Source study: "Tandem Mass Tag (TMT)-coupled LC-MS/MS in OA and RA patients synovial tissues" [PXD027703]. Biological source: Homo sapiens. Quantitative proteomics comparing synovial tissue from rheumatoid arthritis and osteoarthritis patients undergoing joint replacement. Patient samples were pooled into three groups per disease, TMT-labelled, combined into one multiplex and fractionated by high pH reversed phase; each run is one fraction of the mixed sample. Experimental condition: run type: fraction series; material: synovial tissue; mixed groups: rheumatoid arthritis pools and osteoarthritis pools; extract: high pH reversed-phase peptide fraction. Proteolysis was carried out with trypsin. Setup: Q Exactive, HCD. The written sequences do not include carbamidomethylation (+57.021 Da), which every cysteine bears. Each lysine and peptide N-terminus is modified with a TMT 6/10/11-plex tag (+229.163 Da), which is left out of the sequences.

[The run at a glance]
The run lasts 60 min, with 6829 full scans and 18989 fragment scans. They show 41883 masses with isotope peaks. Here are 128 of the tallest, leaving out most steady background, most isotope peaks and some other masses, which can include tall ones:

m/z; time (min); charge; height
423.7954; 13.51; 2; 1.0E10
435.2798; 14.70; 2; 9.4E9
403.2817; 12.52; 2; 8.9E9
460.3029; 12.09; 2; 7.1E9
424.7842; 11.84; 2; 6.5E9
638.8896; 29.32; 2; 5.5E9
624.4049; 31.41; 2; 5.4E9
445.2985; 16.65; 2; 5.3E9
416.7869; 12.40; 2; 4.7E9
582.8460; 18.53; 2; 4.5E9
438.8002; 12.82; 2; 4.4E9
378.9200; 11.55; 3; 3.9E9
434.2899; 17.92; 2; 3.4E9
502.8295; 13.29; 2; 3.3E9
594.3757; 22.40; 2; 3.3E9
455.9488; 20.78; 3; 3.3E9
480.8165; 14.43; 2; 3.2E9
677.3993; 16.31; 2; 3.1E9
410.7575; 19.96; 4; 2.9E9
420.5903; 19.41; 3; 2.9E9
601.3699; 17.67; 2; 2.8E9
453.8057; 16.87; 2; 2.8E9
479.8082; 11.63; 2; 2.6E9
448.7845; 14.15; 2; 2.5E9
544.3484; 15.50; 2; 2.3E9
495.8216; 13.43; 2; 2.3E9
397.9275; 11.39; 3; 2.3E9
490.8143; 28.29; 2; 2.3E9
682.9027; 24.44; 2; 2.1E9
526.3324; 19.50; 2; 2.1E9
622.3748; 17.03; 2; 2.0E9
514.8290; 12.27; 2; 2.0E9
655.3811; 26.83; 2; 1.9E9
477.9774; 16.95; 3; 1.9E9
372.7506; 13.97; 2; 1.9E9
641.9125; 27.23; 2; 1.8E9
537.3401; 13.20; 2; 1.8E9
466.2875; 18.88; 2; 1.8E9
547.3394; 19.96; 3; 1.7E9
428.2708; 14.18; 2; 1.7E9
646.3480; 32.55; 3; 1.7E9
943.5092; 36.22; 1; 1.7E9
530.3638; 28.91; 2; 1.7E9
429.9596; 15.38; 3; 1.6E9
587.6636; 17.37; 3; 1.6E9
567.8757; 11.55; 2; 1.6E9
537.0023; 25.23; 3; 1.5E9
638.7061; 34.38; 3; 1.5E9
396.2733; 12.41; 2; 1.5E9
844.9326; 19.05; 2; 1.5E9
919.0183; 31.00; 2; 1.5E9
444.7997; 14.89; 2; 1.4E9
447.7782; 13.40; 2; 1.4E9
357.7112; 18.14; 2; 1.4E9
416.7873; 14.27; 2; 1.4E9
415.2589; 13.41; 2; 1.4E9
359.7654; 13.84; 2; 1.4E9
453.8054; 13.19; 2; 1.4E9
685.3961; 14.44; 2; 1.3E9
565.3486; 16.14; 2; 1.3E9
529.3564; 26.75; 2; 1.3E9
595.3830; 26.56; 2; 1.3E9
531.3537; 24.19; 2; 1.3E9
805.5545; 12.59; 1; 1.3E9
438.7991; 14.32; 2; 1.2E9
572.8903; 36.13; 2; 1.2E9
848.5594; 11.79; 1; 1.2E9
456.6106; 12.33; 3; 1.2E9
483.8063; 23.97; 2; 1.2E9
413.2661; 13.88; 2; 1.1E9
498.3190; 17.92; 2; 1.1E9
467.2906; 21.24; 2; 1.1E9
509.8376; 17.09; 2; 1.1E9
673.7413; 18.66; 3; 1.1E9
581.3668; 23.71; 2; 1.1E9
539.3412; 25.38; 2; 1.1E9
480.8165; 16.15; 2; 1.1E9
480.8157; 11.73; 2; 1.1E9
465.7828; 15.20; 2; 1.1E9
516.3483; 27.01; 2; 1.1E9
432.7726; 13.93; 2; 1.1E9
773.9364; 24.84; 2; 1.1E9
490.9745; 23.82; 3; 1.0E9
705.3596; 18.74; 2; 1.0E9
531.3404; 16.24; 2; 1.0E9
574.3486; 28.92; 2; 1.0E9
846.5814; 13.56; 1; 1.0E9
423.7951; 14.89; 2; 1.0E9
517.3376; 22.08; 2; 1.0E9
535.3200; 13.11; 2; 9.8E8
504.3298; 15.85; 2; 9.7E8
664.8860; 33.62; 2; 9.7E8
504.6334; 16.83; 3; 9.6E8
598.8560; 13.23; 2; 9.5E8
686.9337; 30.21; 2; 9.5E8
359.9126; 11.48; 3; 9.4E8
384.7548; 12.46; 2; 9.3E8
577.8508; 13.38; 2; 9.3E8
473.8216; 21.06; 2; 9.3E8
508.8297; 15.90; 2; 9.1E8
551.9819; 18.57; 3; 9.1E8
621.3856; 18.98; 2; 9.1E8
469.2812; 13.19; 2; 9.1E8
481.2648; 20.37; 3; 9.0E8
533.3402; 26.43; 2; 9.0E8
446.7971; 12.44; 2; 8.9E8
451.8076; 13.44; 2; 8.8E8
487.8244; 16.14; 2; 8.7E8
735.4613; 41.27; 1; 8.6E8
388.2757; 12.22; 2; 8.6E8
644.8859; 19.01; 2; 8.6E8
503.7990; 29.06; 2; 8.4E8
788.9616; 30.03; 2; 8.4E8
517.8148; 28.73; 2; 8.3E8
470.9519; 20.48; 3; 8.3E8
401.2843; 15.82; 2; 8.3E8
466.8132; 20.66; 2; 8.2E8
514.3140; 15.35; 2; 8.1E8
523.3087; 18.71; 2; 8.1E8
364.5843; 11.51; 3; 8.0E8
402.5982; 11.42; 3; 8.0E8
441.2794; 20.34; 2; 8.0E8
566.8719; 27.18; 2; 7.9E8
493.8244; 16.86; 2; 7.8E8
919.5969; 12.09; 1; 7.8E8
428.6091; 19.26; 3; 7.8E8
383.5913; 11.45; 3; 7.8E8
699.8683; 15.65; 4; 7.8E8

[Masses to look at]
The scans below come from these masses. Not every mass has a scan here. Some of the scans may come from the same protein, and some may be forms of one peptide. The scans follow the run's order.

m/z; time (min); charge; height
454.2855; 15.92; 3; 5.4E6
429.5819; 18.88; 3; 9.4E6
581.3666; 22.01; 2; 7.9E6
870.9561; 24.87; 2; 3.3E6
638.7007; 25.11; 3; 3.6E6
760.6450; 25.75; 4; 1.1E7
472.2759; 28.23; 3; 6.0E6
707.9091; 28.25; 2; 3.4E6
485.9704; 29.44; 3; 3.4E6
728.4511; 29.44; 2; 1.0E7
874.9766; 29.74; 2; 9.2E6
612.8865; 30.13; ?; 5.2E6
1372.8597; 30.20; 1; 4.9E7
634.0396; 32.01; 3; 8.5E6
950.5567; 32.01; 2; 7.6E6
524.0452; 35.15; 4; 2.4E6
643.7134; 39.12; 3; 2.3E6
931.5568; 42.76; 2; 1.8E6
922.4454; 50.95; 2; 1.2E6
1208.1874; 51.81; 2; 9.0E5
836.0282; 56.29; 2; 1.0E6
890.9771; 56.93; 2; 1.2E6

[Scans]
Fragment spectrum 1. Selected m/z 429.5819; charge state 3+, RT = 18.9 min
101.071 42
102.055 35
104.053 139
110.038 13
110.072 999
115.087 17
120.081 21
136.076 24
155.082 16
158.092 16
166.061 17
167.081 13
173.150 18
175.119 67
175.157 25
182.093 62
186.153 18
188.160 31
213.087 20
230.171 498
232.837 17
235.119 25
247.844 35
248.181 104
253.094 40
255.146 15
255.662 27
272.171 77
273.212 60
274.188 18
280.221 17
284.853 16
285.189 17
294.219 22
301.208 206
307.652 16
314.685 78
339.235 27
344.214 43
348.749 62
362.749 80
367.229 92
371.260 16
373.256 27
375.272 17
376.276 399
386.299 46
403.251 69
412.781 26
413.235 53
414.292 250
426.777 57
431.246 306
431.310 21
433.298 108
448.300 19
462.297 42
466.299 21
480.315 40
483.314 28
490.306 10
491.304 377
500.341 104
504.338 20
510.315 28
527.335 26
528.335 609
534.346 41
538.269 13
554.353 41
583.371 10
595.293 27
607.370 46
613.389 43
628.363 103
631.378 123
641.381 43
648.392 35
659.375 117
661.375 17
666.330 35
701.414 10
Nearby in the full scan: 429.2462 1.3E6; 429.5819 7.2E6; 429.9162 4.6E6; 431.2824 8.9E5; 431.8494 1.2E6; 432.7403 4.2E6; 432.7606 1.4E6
Interpretation: ALNMHDK [confident, 98%]
Protein: Deoxyribose-phosphate aldolase (DERA, Q9Y315)
Explained peaks: immonium M 104.05, immonium H 110.07, tag ion 230.17, HD internal 253.09, a1 273.21, b1 301.21, y3^2+ 314.69, y1 376.28, a2 386.30, b2 414.29, y2 491.30, a3 500.34, b3 528.34, y3 628.36, a4 631.38, b4 659.38

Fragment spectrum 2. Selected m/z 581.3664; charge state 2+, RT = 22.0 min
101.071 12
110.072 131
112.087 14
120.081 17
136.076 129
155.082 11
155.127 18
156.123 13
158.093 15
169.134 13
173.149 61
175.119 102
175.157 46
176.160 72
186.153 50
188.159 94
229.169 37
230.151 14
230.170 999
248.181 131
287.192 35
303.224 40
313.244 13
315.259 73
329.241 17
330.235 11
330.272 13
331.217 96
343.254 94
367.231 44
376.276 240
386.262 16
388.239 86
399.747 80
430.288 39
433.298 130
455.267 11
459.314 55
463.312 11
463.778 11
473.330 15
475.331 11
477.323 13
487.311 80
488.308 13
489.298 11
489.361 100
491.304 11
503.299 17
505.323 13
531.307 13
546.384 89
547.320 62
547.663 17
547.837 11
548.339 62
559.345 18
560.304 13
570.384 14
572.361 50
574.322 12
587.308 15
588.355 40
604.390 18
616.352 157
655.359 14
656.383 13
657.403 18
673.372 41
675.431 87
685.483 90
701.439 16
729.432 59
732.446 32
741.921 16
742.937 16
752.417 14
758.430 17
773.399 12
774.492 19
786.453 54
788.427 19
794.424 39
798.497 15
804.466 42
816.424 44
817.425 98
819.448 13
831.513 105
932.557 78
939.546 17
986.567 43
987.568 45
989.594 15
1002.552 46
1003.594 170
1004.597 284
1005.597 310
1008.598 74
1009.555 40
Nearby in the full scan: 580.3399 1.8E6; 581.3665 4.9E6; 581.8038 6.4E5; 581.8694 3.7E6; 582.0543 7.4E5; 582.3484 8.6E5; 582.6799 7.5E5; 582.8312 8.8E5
Interpretation: TGVELGK [likely, 75%]
Explained peaks: tag ion 230.17, a1 303.22, b1 331.22, y1 376.28, b2 388.24, y2 433.30, a3 459.31, b3 487.31, y3 546.38, precursor-H2O^2+ 572.36, a4 588.36, b4 616.35, y4 675.43, a5 701.44, b5 729.43, y5 774.49, b6 786.45, y6 831.51

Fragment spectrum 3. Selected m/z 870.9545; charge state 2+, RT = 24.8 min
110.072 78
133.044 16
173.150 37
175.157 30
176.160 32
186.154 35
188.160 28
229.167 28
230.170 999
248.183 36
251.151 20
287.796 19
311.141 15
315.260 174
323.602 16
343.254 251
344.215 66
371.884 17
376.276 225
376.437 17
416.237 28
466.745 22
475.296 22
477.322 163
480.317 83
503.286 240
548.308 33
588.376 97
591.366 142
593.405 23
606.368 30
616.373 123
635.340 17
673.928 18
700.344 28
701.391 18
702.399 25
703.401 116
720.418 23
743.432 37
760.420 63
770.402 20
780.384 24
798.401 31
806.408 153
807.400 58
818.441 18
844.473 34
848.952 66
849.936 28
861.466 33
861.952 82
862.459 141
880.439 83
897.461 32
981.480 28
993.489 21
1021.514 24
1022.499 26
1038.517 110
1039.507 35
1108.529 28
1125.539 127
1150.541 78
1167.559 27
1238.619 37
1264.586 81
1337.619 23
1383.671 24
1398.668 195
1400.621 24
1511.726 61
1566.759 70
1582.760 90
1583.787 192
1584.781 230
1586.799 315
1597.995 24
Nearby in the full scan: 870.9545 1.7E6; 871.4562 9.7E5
Interpretation: ICLSGTCENTK [confident, 99%]
Protein: Fibrillin-1 (FBN1, P35555)
Explained peaks: immonium C(cam) 133.04, tag ion 230.17, a1 315.26, b1 343.25, y1 376.28, a2 475.30, y2 477.32, b2 503.29, a3 588.38, y3 591.37, b3 616.37, y4-H2O 702.40, b4 703.40, y4 720.42, b5 760.42, b6 861.47, precursor-H2O^2+ 861.95, precursor-H2O^2+ isotope 862.46, y5 880.44, y6 981.48, b7 1021.51, y7 1038.52, y8-NH3 1108.53, y8 1125.54, b8 1150.54, y9 1238.62, b9 1264.59, y10 1398.67

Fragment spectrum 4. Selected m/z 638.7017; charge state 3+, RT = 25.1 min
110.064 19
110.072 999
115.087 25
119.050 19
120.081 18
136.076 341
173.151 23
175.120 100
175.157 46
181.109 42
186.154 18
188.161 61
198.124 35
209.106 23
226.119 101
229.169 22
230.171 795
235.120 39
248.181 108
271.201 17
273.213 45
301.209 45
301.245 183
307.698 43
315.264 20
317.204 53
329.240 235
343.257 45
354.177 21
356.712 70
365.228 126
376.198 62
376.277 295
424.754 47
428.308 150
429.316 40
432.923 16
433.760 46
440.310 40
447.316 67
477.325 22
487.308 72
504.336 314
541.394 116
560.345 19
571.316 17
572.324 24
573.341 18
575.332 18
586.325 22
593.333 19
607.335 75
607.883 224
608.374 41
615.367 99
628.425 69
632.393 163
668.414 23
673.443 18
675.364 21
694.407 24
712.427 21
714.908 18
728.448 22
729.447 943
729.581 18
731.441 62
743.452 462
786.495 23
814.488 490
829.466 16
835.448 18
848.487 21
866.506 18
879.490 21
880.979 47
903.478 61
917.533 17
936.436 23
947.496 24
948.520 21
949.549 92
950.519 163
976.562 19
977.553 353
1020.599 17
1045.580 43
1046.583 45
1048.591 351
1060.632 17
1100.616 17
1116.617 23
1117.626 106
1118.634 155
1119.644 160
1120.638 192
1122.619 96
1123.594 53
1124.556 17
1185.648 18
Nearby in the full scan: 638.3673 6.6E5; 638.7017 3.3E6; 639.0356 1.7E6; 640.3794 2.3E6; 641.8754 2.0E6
Interpretation: VVLSDAYAHPQQK [confident, 99%]
Protein: Tumor necrosis factor receptor type 1-associated DEATH domain protein (TRADD, Q15628)
Explained peaks: immonium H 110.07, immonium Y 136.08, AH-CO internal 181.11, PQ-CO internal 198.12, AH internal 209.11, PQ internal 226.12, tag ion 230.17, HP internal 235.12, a1 301.25, b1 329.24, PQQ internal 354.18, y4-NH3^2+ 356.71, y4^2+ 365.23, y1 376.28, b2 428.31, y5^2+ 433.76, y2-NH3 487.31, y2 504.34, b3 541.39, y8^2+ 586.33, b9^2+ 593.33, y3-NH3 615.37, b4 628.43, y3 632.39, y4-NH3 712.43, y4 729.45, b5 743.45, a6 786.50, b6 814.49, y5 866.51, b7 977.55, a8 1020.60, b8 1048.59, y7 1100.62, b9 1185.65

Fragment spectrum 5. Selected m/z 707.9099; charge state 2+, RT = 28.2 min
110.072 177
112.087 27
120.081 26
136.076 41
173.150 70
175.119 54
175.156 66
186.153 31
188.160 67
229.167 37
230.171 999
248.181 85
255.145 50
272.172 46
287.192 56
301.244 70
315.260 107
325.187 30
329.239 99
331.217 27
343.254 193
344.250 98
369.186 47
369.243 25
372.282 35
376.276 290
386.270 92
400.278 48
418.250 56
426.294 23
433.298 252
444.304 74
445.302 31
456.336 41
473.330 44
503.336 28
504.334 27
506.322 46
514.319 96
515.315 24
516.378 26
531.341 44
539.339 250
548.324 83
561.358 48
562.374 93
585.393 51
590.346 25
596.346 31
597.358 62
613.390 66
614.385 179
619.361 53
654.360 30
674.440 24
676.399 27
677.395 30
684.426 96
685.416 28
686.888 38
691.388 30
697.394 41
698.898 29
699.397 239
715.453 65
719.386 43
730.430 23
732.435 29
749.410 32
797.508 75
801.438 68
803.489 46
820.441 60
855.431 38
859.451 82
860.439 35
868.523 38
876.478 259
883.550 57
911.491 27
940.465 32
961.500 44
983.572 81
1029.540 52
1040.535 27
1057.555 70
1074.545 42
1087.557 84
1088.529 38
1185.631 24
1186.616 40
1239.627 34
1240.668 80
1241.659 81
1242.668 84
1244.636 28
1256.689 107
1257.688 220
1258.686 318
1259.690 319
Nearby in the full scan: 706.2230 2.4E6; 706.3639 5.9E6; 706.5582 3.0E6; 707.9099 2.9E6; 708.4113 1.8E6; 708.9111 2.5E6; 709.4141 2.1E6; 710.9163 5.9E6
Interpretation: RLDFDYK [confident, 98%]
Protein: Endophilin-A2 (SH3GL1, Q99961) (or a close relative)
Explained peaks: immonium R-NH3 112.09, immonium F 120.08, immonium Y 136.08, tag ion 230.17, y1 376.28, b1 386.27, y2 539.34, b3-NH3 597.36, b3 614.39, y3 654.36, precursor-H2O^2+ 698.90, precursor-NH3^2+ 699.40, y4 801.44, b5-NH3 859.45, b5 876.48, y6 1029.54

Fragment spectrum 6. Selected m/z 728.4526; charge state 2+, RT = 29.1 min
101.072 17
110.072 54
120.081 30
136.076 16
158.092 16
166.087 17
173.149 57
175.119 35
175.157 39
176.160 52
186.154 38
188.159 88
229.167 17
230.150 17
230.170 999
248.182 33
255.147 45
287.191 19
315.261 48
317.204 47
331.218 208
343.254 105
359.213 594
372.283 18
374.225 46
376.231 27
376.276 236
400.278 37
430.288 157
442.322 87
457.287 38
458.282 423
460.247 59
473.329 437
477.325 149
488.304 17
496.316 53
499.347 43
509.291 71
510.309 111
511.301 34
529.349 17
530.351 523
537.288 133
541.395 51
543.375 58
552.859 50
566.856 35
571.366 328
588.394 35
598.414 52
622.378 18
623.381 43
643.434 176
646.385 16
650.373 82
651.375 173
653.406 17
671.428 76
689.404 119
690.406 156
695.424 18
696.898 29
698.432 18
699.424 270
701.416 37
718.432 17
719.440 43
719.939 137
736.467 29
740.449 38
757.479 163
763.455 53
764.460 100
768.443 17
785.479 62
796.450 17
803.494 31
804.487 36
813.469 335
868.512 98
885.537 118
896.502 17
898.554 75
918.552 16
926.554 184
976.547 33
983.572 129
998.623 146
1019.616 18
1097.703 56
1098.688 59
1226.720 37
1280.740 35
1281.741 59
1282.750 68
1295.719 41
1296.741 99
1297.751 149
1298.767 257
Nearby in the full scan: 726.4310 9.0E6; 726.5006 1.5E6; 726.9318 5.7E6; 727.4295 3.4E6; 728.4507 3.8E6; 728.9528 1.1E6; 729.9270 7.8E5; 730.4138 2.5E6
Interpretation: EVLQNLGPK [confident, 99%]
Protein: Isoform LCRMP-4 of Dihydropyrimidinase-related protein 3 (DPYSL3, Q14195-2)
Explained peaks: immonium Q 101.07, tag ion 230.17, a1 331.22, b1 359.21, y1 376.28, a2 430.29, b2 458.28, y2 473.33, y3 530.35, a3 543.38, b3 571.37, y4 643.43, a4 671.43, b4 699.42, precursor-H2O^2+ 719.44, precursor-NH3^2+ 719.94, y5-NH3 740.45, y5 757.48, b5 813.47, y6-NH3 868.51, y6 885.54, a6 898.55, b6 926.55, b7 983.57, y7 998.62

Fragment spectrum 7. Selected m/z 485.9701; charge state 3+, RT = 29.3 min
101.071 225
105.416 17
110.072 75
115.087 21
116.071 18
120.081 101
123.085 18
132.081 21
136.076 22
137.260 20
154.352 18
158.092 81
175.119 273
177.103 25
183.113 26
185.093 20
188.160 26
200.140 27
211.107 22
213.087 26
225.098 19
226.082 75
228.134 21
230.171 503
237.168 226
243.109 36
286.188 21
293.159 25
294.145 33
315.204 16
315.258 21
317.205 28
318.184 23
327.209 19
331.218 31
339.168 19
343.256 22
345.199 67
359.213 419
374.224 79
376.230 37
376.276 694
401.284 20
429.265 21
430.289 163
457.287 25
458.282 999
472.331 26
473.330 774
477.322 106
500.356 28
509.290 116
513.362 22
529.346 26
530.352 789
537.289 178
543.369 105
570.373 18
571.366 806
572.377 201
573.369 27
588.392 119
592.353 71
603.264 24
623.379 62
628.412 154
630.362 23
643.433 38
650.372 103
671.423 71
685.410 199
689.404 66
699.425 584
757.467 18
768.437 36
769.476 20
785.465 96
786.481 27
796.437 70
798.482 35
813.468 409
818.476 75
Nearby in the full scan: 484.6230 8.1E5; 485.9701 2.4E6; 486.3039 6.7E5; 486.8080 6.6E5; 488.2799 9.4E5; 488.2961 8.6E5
Same neutral mass as scan 6, at another charge and at about the same time. Shared peaks include scan 6's b2, b3, b4, b5, y1, y2, y3 and y4.
Interpretation: EVLQNLGPK [confident, 99%]
Protein: Isoform LCRMP-4 of Dihydropyrimidinase-related protein 3 (DPYSL3, Q14195-2)
Explained peaks: immonium Q 101.07, NL-CO internal 200.14, NL internal 228.13, tag ion 230.17, y2^2+ 237.17, QN internal 243.11, a1 331.22, b1 359.21, y1 376.28, a2 430.29, b2 458.28, y2 473.33, y3 530.35, a3 543.37, b3 571.37, y4 643.43, b4 699.43, b5-NH3 796.44, b5 813.47
Likely co-fragmented peptide: SGYLLPDTK/3 at m/z 484.62, with b2 374.22, y2 477.32, b3 537.29, y3 592.35, b4 650.37, y4 689.40

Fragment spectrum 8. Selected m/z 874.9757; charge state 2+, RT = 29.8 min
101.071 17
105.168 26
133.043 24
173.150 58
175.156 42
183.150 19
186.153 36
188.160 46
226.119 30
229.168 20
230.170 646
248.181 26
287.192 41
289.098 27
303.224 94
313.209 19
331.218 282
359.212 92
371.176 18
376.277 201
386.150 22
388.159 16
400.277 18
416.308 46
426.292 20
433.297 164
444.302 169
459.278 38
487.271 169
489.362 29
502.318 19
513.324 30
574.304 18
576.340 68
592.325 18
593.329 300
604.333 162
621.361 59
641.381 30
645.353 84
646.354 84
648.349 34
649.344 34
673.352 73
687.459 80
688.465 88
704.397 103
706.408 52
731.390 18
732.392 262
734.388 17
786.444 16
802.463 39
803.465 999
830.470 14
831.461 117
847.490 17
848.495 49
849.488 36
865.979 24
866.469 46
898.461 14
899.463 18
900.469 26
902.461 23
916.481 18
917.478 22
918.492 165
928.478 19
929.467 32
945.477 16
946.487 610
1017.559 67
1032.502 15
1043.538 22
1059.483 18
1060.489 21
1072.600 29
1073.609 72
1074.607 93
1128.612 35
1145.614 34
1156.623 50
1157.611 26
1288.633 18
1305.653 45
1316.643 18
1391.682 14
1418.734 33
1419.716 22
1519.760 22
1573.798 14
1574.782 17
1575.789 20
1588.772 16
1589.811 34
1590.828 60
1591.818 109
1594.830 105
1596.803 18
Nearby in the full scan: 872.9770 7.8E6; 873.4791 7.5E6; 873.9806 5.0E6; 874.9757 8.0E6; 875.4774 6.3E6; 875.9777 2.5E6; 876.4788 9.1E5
Interpretation: TLCQVDPICGK [confident, 99%]
Protein: Fibrillin-1 (FBN1, P35555)
Explained peaks: immonium Q 101.07, immonium C(cam) 133.04, tag ion 230.17, CQ internal 289.10, a1 303.22, b1 331.22, PIC internal 371.18, y1 376.28, a2 416.31, b2-H2O 426.29, y2 433.30, b2 444.30, a3 576.34, y3 593.33, b3 604.33, a4 704.40, y4 706.41, b4 732.39, y5-NH3 786.44, y5 803.47, b5 831.46, precursor-H2O^2+ 865.98, precursor-NH3^2+ 866.47, y6 918.49, b6-H2O 928.48, b6-NH3 929.47, b6 946.49, y7 1017.56, b7 1043.54, y8 1145.61, b8 1156.62, y9-NH3 1288.63, y9 1305.65, b9 1316.64, y10 1418.73

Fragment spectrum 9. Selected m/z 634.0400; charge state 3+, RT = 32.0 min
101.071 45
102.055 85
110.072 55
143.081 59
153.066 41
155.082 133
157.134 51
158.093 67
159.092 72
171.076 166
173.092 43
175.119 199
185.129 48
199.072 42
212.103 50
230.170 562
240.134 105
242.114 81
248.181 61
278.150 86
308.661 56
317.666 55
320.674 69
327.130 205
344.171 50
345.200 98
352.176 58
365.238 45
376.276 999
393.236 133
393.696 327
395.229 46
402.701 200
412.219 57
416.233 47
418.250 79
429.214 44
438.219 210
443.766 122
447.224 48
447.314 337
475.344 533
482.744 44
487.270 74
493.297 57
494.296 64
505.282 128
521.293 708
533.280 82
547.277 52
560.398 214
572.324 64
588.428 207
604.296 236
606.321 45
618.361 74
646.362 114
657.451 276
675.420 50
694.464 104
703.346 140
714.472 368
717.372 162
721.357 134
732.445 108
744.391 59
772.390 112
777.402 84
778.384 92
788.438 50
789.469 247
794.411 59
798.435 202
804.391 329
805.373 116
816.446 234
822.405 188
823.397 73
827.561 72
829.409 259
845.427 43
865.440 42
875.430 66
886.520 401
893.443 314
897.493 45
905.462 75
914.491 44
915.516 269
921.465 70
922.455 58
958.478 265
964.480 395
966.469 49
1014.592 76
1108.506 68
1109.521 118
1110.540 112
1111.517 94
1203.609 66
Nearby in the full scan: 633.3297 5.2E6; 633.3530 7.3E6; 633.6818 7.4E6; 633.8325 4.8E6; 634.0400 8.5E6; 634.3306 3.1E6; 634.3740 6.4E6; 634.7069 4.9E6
Interpretation: YQPPTVVPGGDLAK [confident, 99%]
Protein: Tubulin alpha-1A chain (TUBA1A, Q71U36) (or a close relative)
Explained peaks: immonium Q 101.07, PGG internal 212.10, tag ion 230.17, PGGD internal 327.13, a1 365.24, y1 376.28, b1 393.24, PPTV internal 395.23, y7^2+ 443.77, y2 447.31, y8^2+ 493.30, PPTVV internal 494.30, b2 521.29, y3 560.40, y4 675.42, y5 732.45, y6 789.47, b5-H2O 798.44, b5 816.45, y7 886.52, b6 915.52, b7 1014.59

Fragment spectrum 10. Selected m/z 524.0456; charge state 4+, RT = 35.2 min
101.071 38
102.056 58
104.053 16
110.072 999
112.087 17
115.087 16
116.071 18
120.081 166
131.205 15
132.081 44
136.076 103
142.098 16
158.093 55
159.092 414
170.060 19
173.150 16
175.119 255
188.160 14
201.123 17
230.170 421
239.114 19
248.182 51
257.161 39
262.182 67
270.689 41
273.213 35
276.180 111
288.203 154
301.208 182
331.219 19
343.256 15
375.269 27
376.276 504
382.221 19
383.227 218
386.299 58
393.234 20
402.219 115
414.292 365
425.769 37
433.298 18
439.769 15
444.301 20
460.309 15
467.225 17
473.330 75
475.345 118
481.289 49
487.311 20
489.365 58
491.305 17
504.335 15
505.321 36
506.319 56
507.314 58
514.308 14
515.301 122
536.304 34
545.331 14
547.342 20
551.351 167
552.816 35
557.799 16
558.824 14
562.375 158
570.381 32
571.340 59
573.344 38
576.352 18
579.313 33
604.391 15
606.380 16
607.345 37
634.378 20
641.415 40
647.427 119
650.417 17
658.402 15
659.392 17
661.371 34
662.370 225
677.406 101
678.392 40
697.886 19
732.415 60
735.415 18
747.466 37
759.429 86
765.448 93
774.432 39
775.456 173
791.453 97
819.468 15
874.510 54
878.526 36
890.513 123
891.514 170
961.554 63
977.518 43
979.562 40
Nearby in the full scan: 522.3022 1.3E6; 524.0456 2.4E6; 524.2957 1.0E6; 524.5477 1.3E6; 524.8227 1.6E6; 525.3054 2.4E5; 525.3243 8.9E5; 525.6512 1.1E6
Interpretation: ALHVDITHWNDSVK [confident, 99%]
Protein: Isoform LCRMP-4 of Dihydropyrimidinase-related protein 3 (DPYSL3, Q14195-2) (or a close relative)
Explained peaks: immonium H 110.07, immonium W 159.09, tag ion 230.17, TH internal 239.11, a1 273.21, b3^2+ 276.18, b1 301.21, y1 376.28, b5^2+ 383.23, a2 386.30, b2 414.29, b6^2+ 439.77, DITH internal 467.23, y2 475.35, b7-H2O^2+ 481.29, b3 551.35, y7^2+ 557.80, b8^2+ 558.82, y3 562.38, b4 650.42, y4-H2O 659.39, y4 677.41, b5 765.45, y5 791.45, b6 878.53, y6 977.52

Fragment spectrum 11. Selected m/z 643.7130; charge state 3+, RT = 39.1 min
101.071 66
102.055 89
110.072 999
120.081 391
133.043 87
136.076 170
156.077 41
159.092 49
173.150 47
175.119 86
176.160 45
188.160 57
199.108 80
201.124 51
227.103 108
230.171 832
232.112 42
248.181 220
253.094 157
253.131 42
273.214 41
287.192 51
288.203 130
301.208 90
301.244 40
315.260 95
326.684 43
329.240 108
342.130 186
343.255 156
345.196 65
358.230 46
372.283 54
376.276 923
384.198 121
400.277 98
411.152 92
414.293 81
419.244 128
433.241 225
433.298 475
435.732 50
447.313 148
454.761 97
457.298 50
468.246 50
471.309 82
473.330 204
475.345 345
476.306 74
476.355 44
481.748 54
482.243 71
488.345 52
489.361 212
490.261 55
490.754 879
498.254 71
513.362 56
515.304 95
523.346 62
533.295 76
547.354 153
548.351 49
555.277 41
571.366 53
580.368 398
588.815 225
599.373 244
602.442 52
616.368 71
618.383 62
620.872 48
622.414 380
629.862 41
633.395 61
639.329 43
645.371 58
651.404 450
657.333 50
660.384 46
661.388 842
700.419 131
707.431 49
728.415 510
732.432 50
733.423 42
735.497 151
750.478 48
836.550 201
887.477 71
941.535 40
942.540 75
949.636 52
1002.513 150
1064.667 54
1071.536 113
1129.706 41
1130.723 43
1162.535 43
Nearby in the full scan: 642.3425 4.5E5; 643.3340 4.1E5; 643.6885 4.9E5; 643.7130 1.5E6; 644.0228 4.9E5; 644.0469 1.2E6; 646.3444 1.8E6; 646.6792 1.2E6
Interpretation: ALGQEHDITLFVK [confident, 99%]
Protein: Chloride intracellular channel protein 6 (CLIC6, Q96NY7)
Explained peaks: immonium Q 101.07, immonium E 102.06, immonium H 110.07, immonium F 120.08, tag ion 230.17, HD internal 253.09, a1 273.21, b1 301.21, y1 376.28, b2 414.29, b6^2+ 433.24, b3 471.31, y2 475.35, b7-H2O^2+ 481.75, b7-NH3^2+ 482.24, b7^2+ 490.75, b9-H2O^2+ 588.82, b4 599.37, y3 622.41, a5 700.42, b5 728.42, y4 735.50, y5 836.55, y6 949.64, y7 1064.67

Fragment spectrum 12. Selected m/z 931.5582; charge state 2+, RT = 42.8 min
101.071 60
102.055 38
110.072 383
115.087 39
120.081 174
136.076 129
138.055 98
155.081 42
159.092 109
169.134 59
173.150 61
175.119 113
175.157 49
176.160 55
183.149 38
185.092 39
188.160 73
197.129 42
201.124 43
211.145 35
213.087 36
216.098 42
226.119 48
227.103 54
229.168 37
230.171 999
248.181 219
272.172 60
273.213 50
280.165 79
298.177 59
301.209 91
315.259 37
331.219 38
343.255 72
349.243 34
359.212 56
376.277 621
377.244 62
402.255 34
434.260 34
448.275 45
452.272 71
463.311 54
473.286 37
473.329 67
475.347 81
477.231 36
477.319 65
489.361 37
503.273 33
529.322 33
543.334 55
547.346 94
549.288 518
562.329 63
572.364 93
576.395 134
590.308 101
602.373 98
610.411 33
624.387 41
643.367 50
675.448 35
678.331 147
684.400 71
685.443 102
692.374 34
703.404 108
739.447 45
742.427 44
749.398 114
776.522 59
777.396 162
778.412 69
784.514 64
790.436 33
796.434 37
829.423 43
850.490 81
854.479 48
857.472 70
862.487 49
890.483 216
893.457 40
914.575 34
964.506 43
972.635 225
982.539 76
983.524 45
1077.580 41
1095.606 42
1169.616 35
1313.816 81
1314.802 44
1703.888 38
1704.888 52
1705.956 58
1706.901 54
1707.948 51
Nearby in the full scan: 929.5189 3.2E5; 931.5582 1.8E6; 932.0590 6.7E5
Interpretation: FGN[+0.9840]EVIPVTVTVK [confident, 99%]
Protein: Acetyl-CoA acetyltransferase, mitochondrial (ACAT1, P24752)
Explained peaks: immonium E 102.06, immonium F 120.08, tag ion 230.17, PVT-H2O internal 280.17, PVT internal 298.18, a1 349.24, y1 376.28, b1 377.24, b2 434.26, y2 475.35, b3 549.29, y3 576.40, y4 675.45, b4 678.33, y5 776.52, b5 777.40, a6 862.49, b6 890.48, y7 972.64, y10 1313.82

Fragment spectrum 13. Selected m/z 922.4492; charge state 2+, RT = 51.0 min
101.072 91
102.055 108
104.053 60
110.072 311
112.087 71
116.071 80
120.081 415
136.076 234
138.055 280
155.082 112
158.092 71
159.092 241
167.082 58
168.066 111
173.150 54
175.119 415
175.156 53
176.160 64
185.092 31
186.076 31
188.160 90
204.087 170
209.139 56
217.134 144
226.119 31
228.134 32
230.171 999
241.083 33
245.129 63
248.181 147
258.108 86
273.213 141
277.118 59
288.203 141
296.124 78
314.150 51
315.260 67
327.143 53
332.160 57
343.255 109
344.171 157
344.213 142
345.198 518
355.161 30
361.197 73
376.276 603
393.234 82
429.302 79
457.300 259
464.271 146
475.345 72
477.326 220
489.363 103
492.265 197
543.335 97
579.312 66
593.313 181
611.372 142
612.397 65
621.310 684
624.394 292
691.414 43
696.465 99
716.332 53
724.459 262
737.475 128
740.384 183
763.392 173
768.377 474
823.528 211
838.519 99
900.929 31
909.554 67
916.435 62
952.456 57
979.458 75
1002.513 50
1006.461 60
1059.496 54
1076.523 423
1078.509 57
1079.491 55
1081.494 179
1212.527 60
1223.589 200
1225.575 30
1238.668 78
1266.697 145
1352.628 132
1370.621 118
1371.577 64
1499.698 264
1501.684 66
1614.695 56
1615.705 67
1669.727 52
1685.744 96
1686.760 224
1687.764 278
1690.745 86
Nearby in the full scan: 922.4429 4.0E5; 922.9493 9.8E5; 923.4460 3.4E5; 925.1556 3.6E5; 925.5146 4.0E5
Interpretation: DFEFPSEMTGIWR [confident, 99%]
Protein: Chloride intracellular channel protein 6 (CLIC6, Q96NY7)
Explained peaks: immonium E 102.06, immonium M 104.05, immonium R-NH3 112.09, immonium F 120.08, y1-NH3 158.09, immonium W 159.09, y1 175.12, tag ion 230.17, FPS-H2O internal 314.15, FPS internal 332.16, y2-NH3 344.17, b1 345.20, y2 361.20, a2 464.27, b2 492.27, a3 593.31, b3 621.31, a4 740.38, y6 763.39, b4 768.38, b6 952.46, y8 979.46, y9-NH3 1059.50, y9 1076.52, b7 1081.49, b8 1212.53, y10 1223.59, y11 1352.63, b10 1370.62, y12 1499.70

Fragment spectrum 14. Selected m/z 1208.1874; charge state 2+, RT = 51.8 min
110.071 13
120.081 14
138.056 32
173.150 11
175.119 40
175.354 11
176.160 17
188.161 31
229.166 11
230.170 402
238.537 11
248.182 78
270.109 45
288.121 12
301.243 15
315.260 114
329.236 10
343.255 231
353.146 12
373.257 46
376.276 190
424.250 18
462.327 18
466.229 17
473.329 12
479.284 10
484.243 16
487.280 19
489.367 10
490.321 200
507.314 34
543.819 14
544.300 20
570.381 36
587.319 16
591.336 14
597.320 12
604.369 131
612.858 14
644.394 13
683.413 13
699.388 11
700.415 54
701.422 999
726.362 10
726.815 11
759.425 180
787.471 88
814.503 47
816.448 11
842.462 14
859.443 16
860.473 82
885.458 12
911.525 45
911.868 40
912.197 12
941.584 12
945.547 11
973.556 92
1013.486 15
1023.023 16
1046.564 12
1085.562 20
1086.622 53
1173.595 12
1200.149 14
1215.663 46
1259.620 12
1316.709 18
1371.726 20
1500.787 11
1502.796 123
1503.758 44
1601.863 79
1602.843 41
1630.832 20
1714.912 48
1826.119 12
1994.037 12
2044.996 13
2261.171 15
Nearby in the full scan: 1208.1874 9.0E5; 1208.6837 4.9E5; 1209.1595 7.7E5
Interpretation: IFPGDTILETGEVIPPMK [confident, 99%]
Protein: NADH dehydrogenase [ubiquinone] 1 beta subcomplex subunit 6 (NDUFB6, O95139)
Explained peaks: immonium F 120.08, tag ion 230.17, PGD internal 270.11, ETG internal 288.12, a1 315.26, b1 343.26, y1 376.28, a2 462.33, PGDTI internal 484.24, b2 490.32, y2 507.31, PGDTIL internal 597.32, y3 604.37, b4 644.39, y4-H2O 683.41, y4 701.42, b5 759.43, y5 814.50, b6-H2O 842.46, b6 860.47, b7 973.56, b12 1502.80, b13 1601.86

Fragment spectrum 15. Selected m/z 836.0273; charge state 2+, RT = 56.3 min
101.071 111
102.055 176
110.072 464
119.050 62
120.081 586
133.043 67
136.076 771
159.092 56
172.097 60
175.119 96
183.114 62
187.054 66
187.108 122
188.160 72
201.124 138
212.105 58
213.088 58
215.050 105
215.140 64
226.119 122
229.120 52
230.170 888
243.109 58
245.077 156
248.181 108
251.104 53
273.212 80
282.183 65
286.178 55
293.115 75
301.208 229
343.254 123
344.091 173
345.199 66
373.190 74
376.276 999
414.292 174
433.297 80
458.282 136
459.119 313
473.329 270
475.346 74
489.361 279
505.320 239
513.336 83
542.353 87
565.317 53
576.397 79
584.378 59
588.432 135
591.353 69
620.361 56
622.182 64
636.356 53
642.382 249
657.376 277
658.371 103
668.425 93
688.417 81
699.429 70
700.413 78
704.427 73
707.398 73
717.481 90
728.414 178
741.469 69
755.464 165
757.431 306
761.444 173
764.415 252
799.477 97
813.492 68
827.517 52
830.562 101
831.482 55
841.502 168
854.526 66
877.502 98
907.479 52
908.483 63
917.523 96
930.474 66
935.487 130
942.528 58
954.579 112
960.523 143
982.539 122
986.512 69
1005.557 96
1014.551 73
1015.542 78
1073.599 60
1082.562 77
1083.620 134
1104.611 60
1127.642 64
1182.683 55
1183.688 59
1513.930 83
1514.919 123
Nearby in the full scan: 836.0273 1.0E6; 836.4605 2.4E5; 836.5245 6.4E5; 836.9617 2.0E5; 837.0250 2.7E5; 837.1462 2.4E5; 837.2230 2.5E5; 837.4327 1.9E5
Interpretation: AIQDAILEVLK [confident, 99%]
Protein: Dynein axonemal assembly factor 5 (DNAAF5, Q86Y56)
Explained peaks: immonium Q 101.07, immonium E 102.06, tag ion 230.17, a1 273.21, b1 301.21, y1 376.28, b2 414.29, y2 489.36, b3 542.35, y3 588.43, b4 657.38, y4 717.48, b5 728.41, precursor-NH3^2+ 827.52, y5 830.56, b6 841.50, b7 954.58, b8 1083.62, b9 1182.68, b9 isotope 1183.69

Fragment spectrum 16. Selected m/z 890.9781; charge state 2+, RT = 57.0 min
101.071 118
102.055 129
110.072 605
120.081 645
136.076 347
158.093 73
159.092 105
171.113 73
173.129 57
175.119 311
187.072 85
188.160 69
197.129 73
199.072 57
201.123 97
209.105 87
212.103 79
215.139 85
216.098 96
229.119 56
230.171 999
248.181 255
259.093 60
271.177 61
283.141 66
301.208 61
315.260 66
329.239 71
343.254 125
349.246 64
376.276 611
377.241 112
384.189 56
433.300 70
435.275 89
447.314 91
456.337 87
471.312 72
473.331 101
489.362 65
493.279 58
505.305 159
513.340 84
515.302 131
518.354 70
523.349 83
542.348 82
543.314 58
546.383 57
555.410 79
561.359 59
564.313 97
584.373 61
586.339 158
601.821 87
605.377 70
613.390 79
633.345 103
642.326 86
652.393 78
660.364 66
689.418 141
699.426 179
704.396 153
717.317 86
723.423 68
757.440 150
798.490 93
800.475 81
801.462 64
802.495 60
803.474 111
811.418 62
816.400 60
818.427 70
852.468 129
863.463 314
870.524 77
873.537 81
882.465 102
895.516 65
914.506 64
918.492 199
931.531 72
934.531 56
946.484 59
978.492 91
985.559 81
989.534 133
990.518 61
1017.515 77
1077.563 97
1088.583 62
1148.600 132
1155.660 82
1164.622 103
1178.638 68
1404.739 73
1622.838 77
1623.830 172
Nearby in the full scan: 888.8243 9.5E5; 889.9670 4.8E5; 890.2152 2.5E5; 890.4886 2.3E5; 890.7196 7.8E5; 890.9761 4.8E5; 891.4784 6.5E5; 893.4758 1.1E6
Interpretation: FQQAVDAVEEFLR [confident, 99%]
Protein: Cytokine-like nuclear factor N-PAC (GLYR1, Q49A26)
Explained peaks: immonium Q 101.07, immonium E 102.06, immonium F 120.08, y1-NH3 158.09, y1 175.12, tag ion 230.17, y2-NH3 271.18, a1 349.25, b1 377.24, y3 435.28, b2 505.31, y4 564.31, b3 633.35, b4 704.40, b5 803.47, y7 863.46, precursor-NH3^2+ 882.47, b6 918.49, y8 978.49, b7 989.53, y9 1077.56, b8 1088.58, y10 1148.60, y12 1404.74

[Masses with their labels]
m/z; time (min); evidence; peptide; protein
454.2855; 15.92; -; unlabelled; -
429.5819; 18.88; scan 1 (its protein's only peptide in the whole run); ALNMHDK; DERA (rests on one peptide)
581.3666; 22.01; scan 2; TGVELGK (uncertain); -
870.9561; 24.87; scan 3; ICLSGTCENTK; FBN1
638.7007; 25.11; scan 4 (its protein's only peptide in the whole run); VVLSDAYAHPQQK; TRADD (rests on one peptide)
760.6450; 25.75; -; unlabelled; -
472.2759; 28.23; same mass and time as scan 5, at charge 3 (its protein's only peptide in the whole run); RLDFDYK; SH3GL1 (or a close relative) (rests on one peptide)
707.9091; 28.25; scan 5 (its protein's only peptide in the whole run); RLDFDYK; SH3GL1 (or a close relative) (rests on one peptide)
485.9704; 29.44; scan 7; EVLQNLGPK; DPYSL3
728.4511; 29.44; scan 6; EVLQNLGPK; DPYSL3
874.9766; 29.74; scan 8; TLCQVDPICGK; FBN1
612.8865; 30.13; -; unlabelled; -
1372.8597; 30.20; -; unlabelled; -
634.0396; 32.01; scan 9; YQPPTVVPGGDLAK; TUBA1A (or a close relative)
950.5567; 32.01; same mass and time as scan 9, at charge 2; YQPPTVVPGGDLAK; TUBA1A (or a close relative)
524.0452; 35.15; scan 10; ALHVDITHWNDSVK; DPYSL3 (or a close relative)
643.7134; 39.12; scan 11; ALGQEHDITLFVK; CLIC6
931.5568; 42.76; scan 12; FGN[+0.9840]EVIPVTVTVK; ACAT1
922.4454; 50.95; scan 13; DFEFPSEMTGIWR; CLIC6
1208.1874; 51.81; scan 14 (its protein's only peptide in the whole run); IFPGDTILETGEVIPPMK; NDUFB6 (rests on one peptide)
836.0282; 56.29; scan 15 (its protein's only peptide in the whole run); AIQDAILEVLK; DNAAF5 (rests on one peptide)
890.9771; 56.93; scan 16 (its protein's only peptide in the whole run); FQQAVDAVEEFLR; GLYR1 (rests on one peptide)

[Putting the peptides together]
- Scans 3 and 8: 2 peptides of Fibrillin-1 (FBN1, P35555). These scans cover residues 888-898 and 1290-1300 of its 2871 residues.
- Scans 6, 7 and 10: 2 peptides of Isoform LCRMP-4 of Dihydropyrimidinase-related protein 3 (DPYSL3, Q14195-2). These scans cover residues 117-125 and 250-263 of its 684 residues. 1 of the peptides could also come from a close relative.
- Scans 11 and 13: 2 peptides of Chloride intracellular channel protein 6 (CLIC6, Q96NY7). These scans cover residues 446-458 and 659-671 of its 704 residues.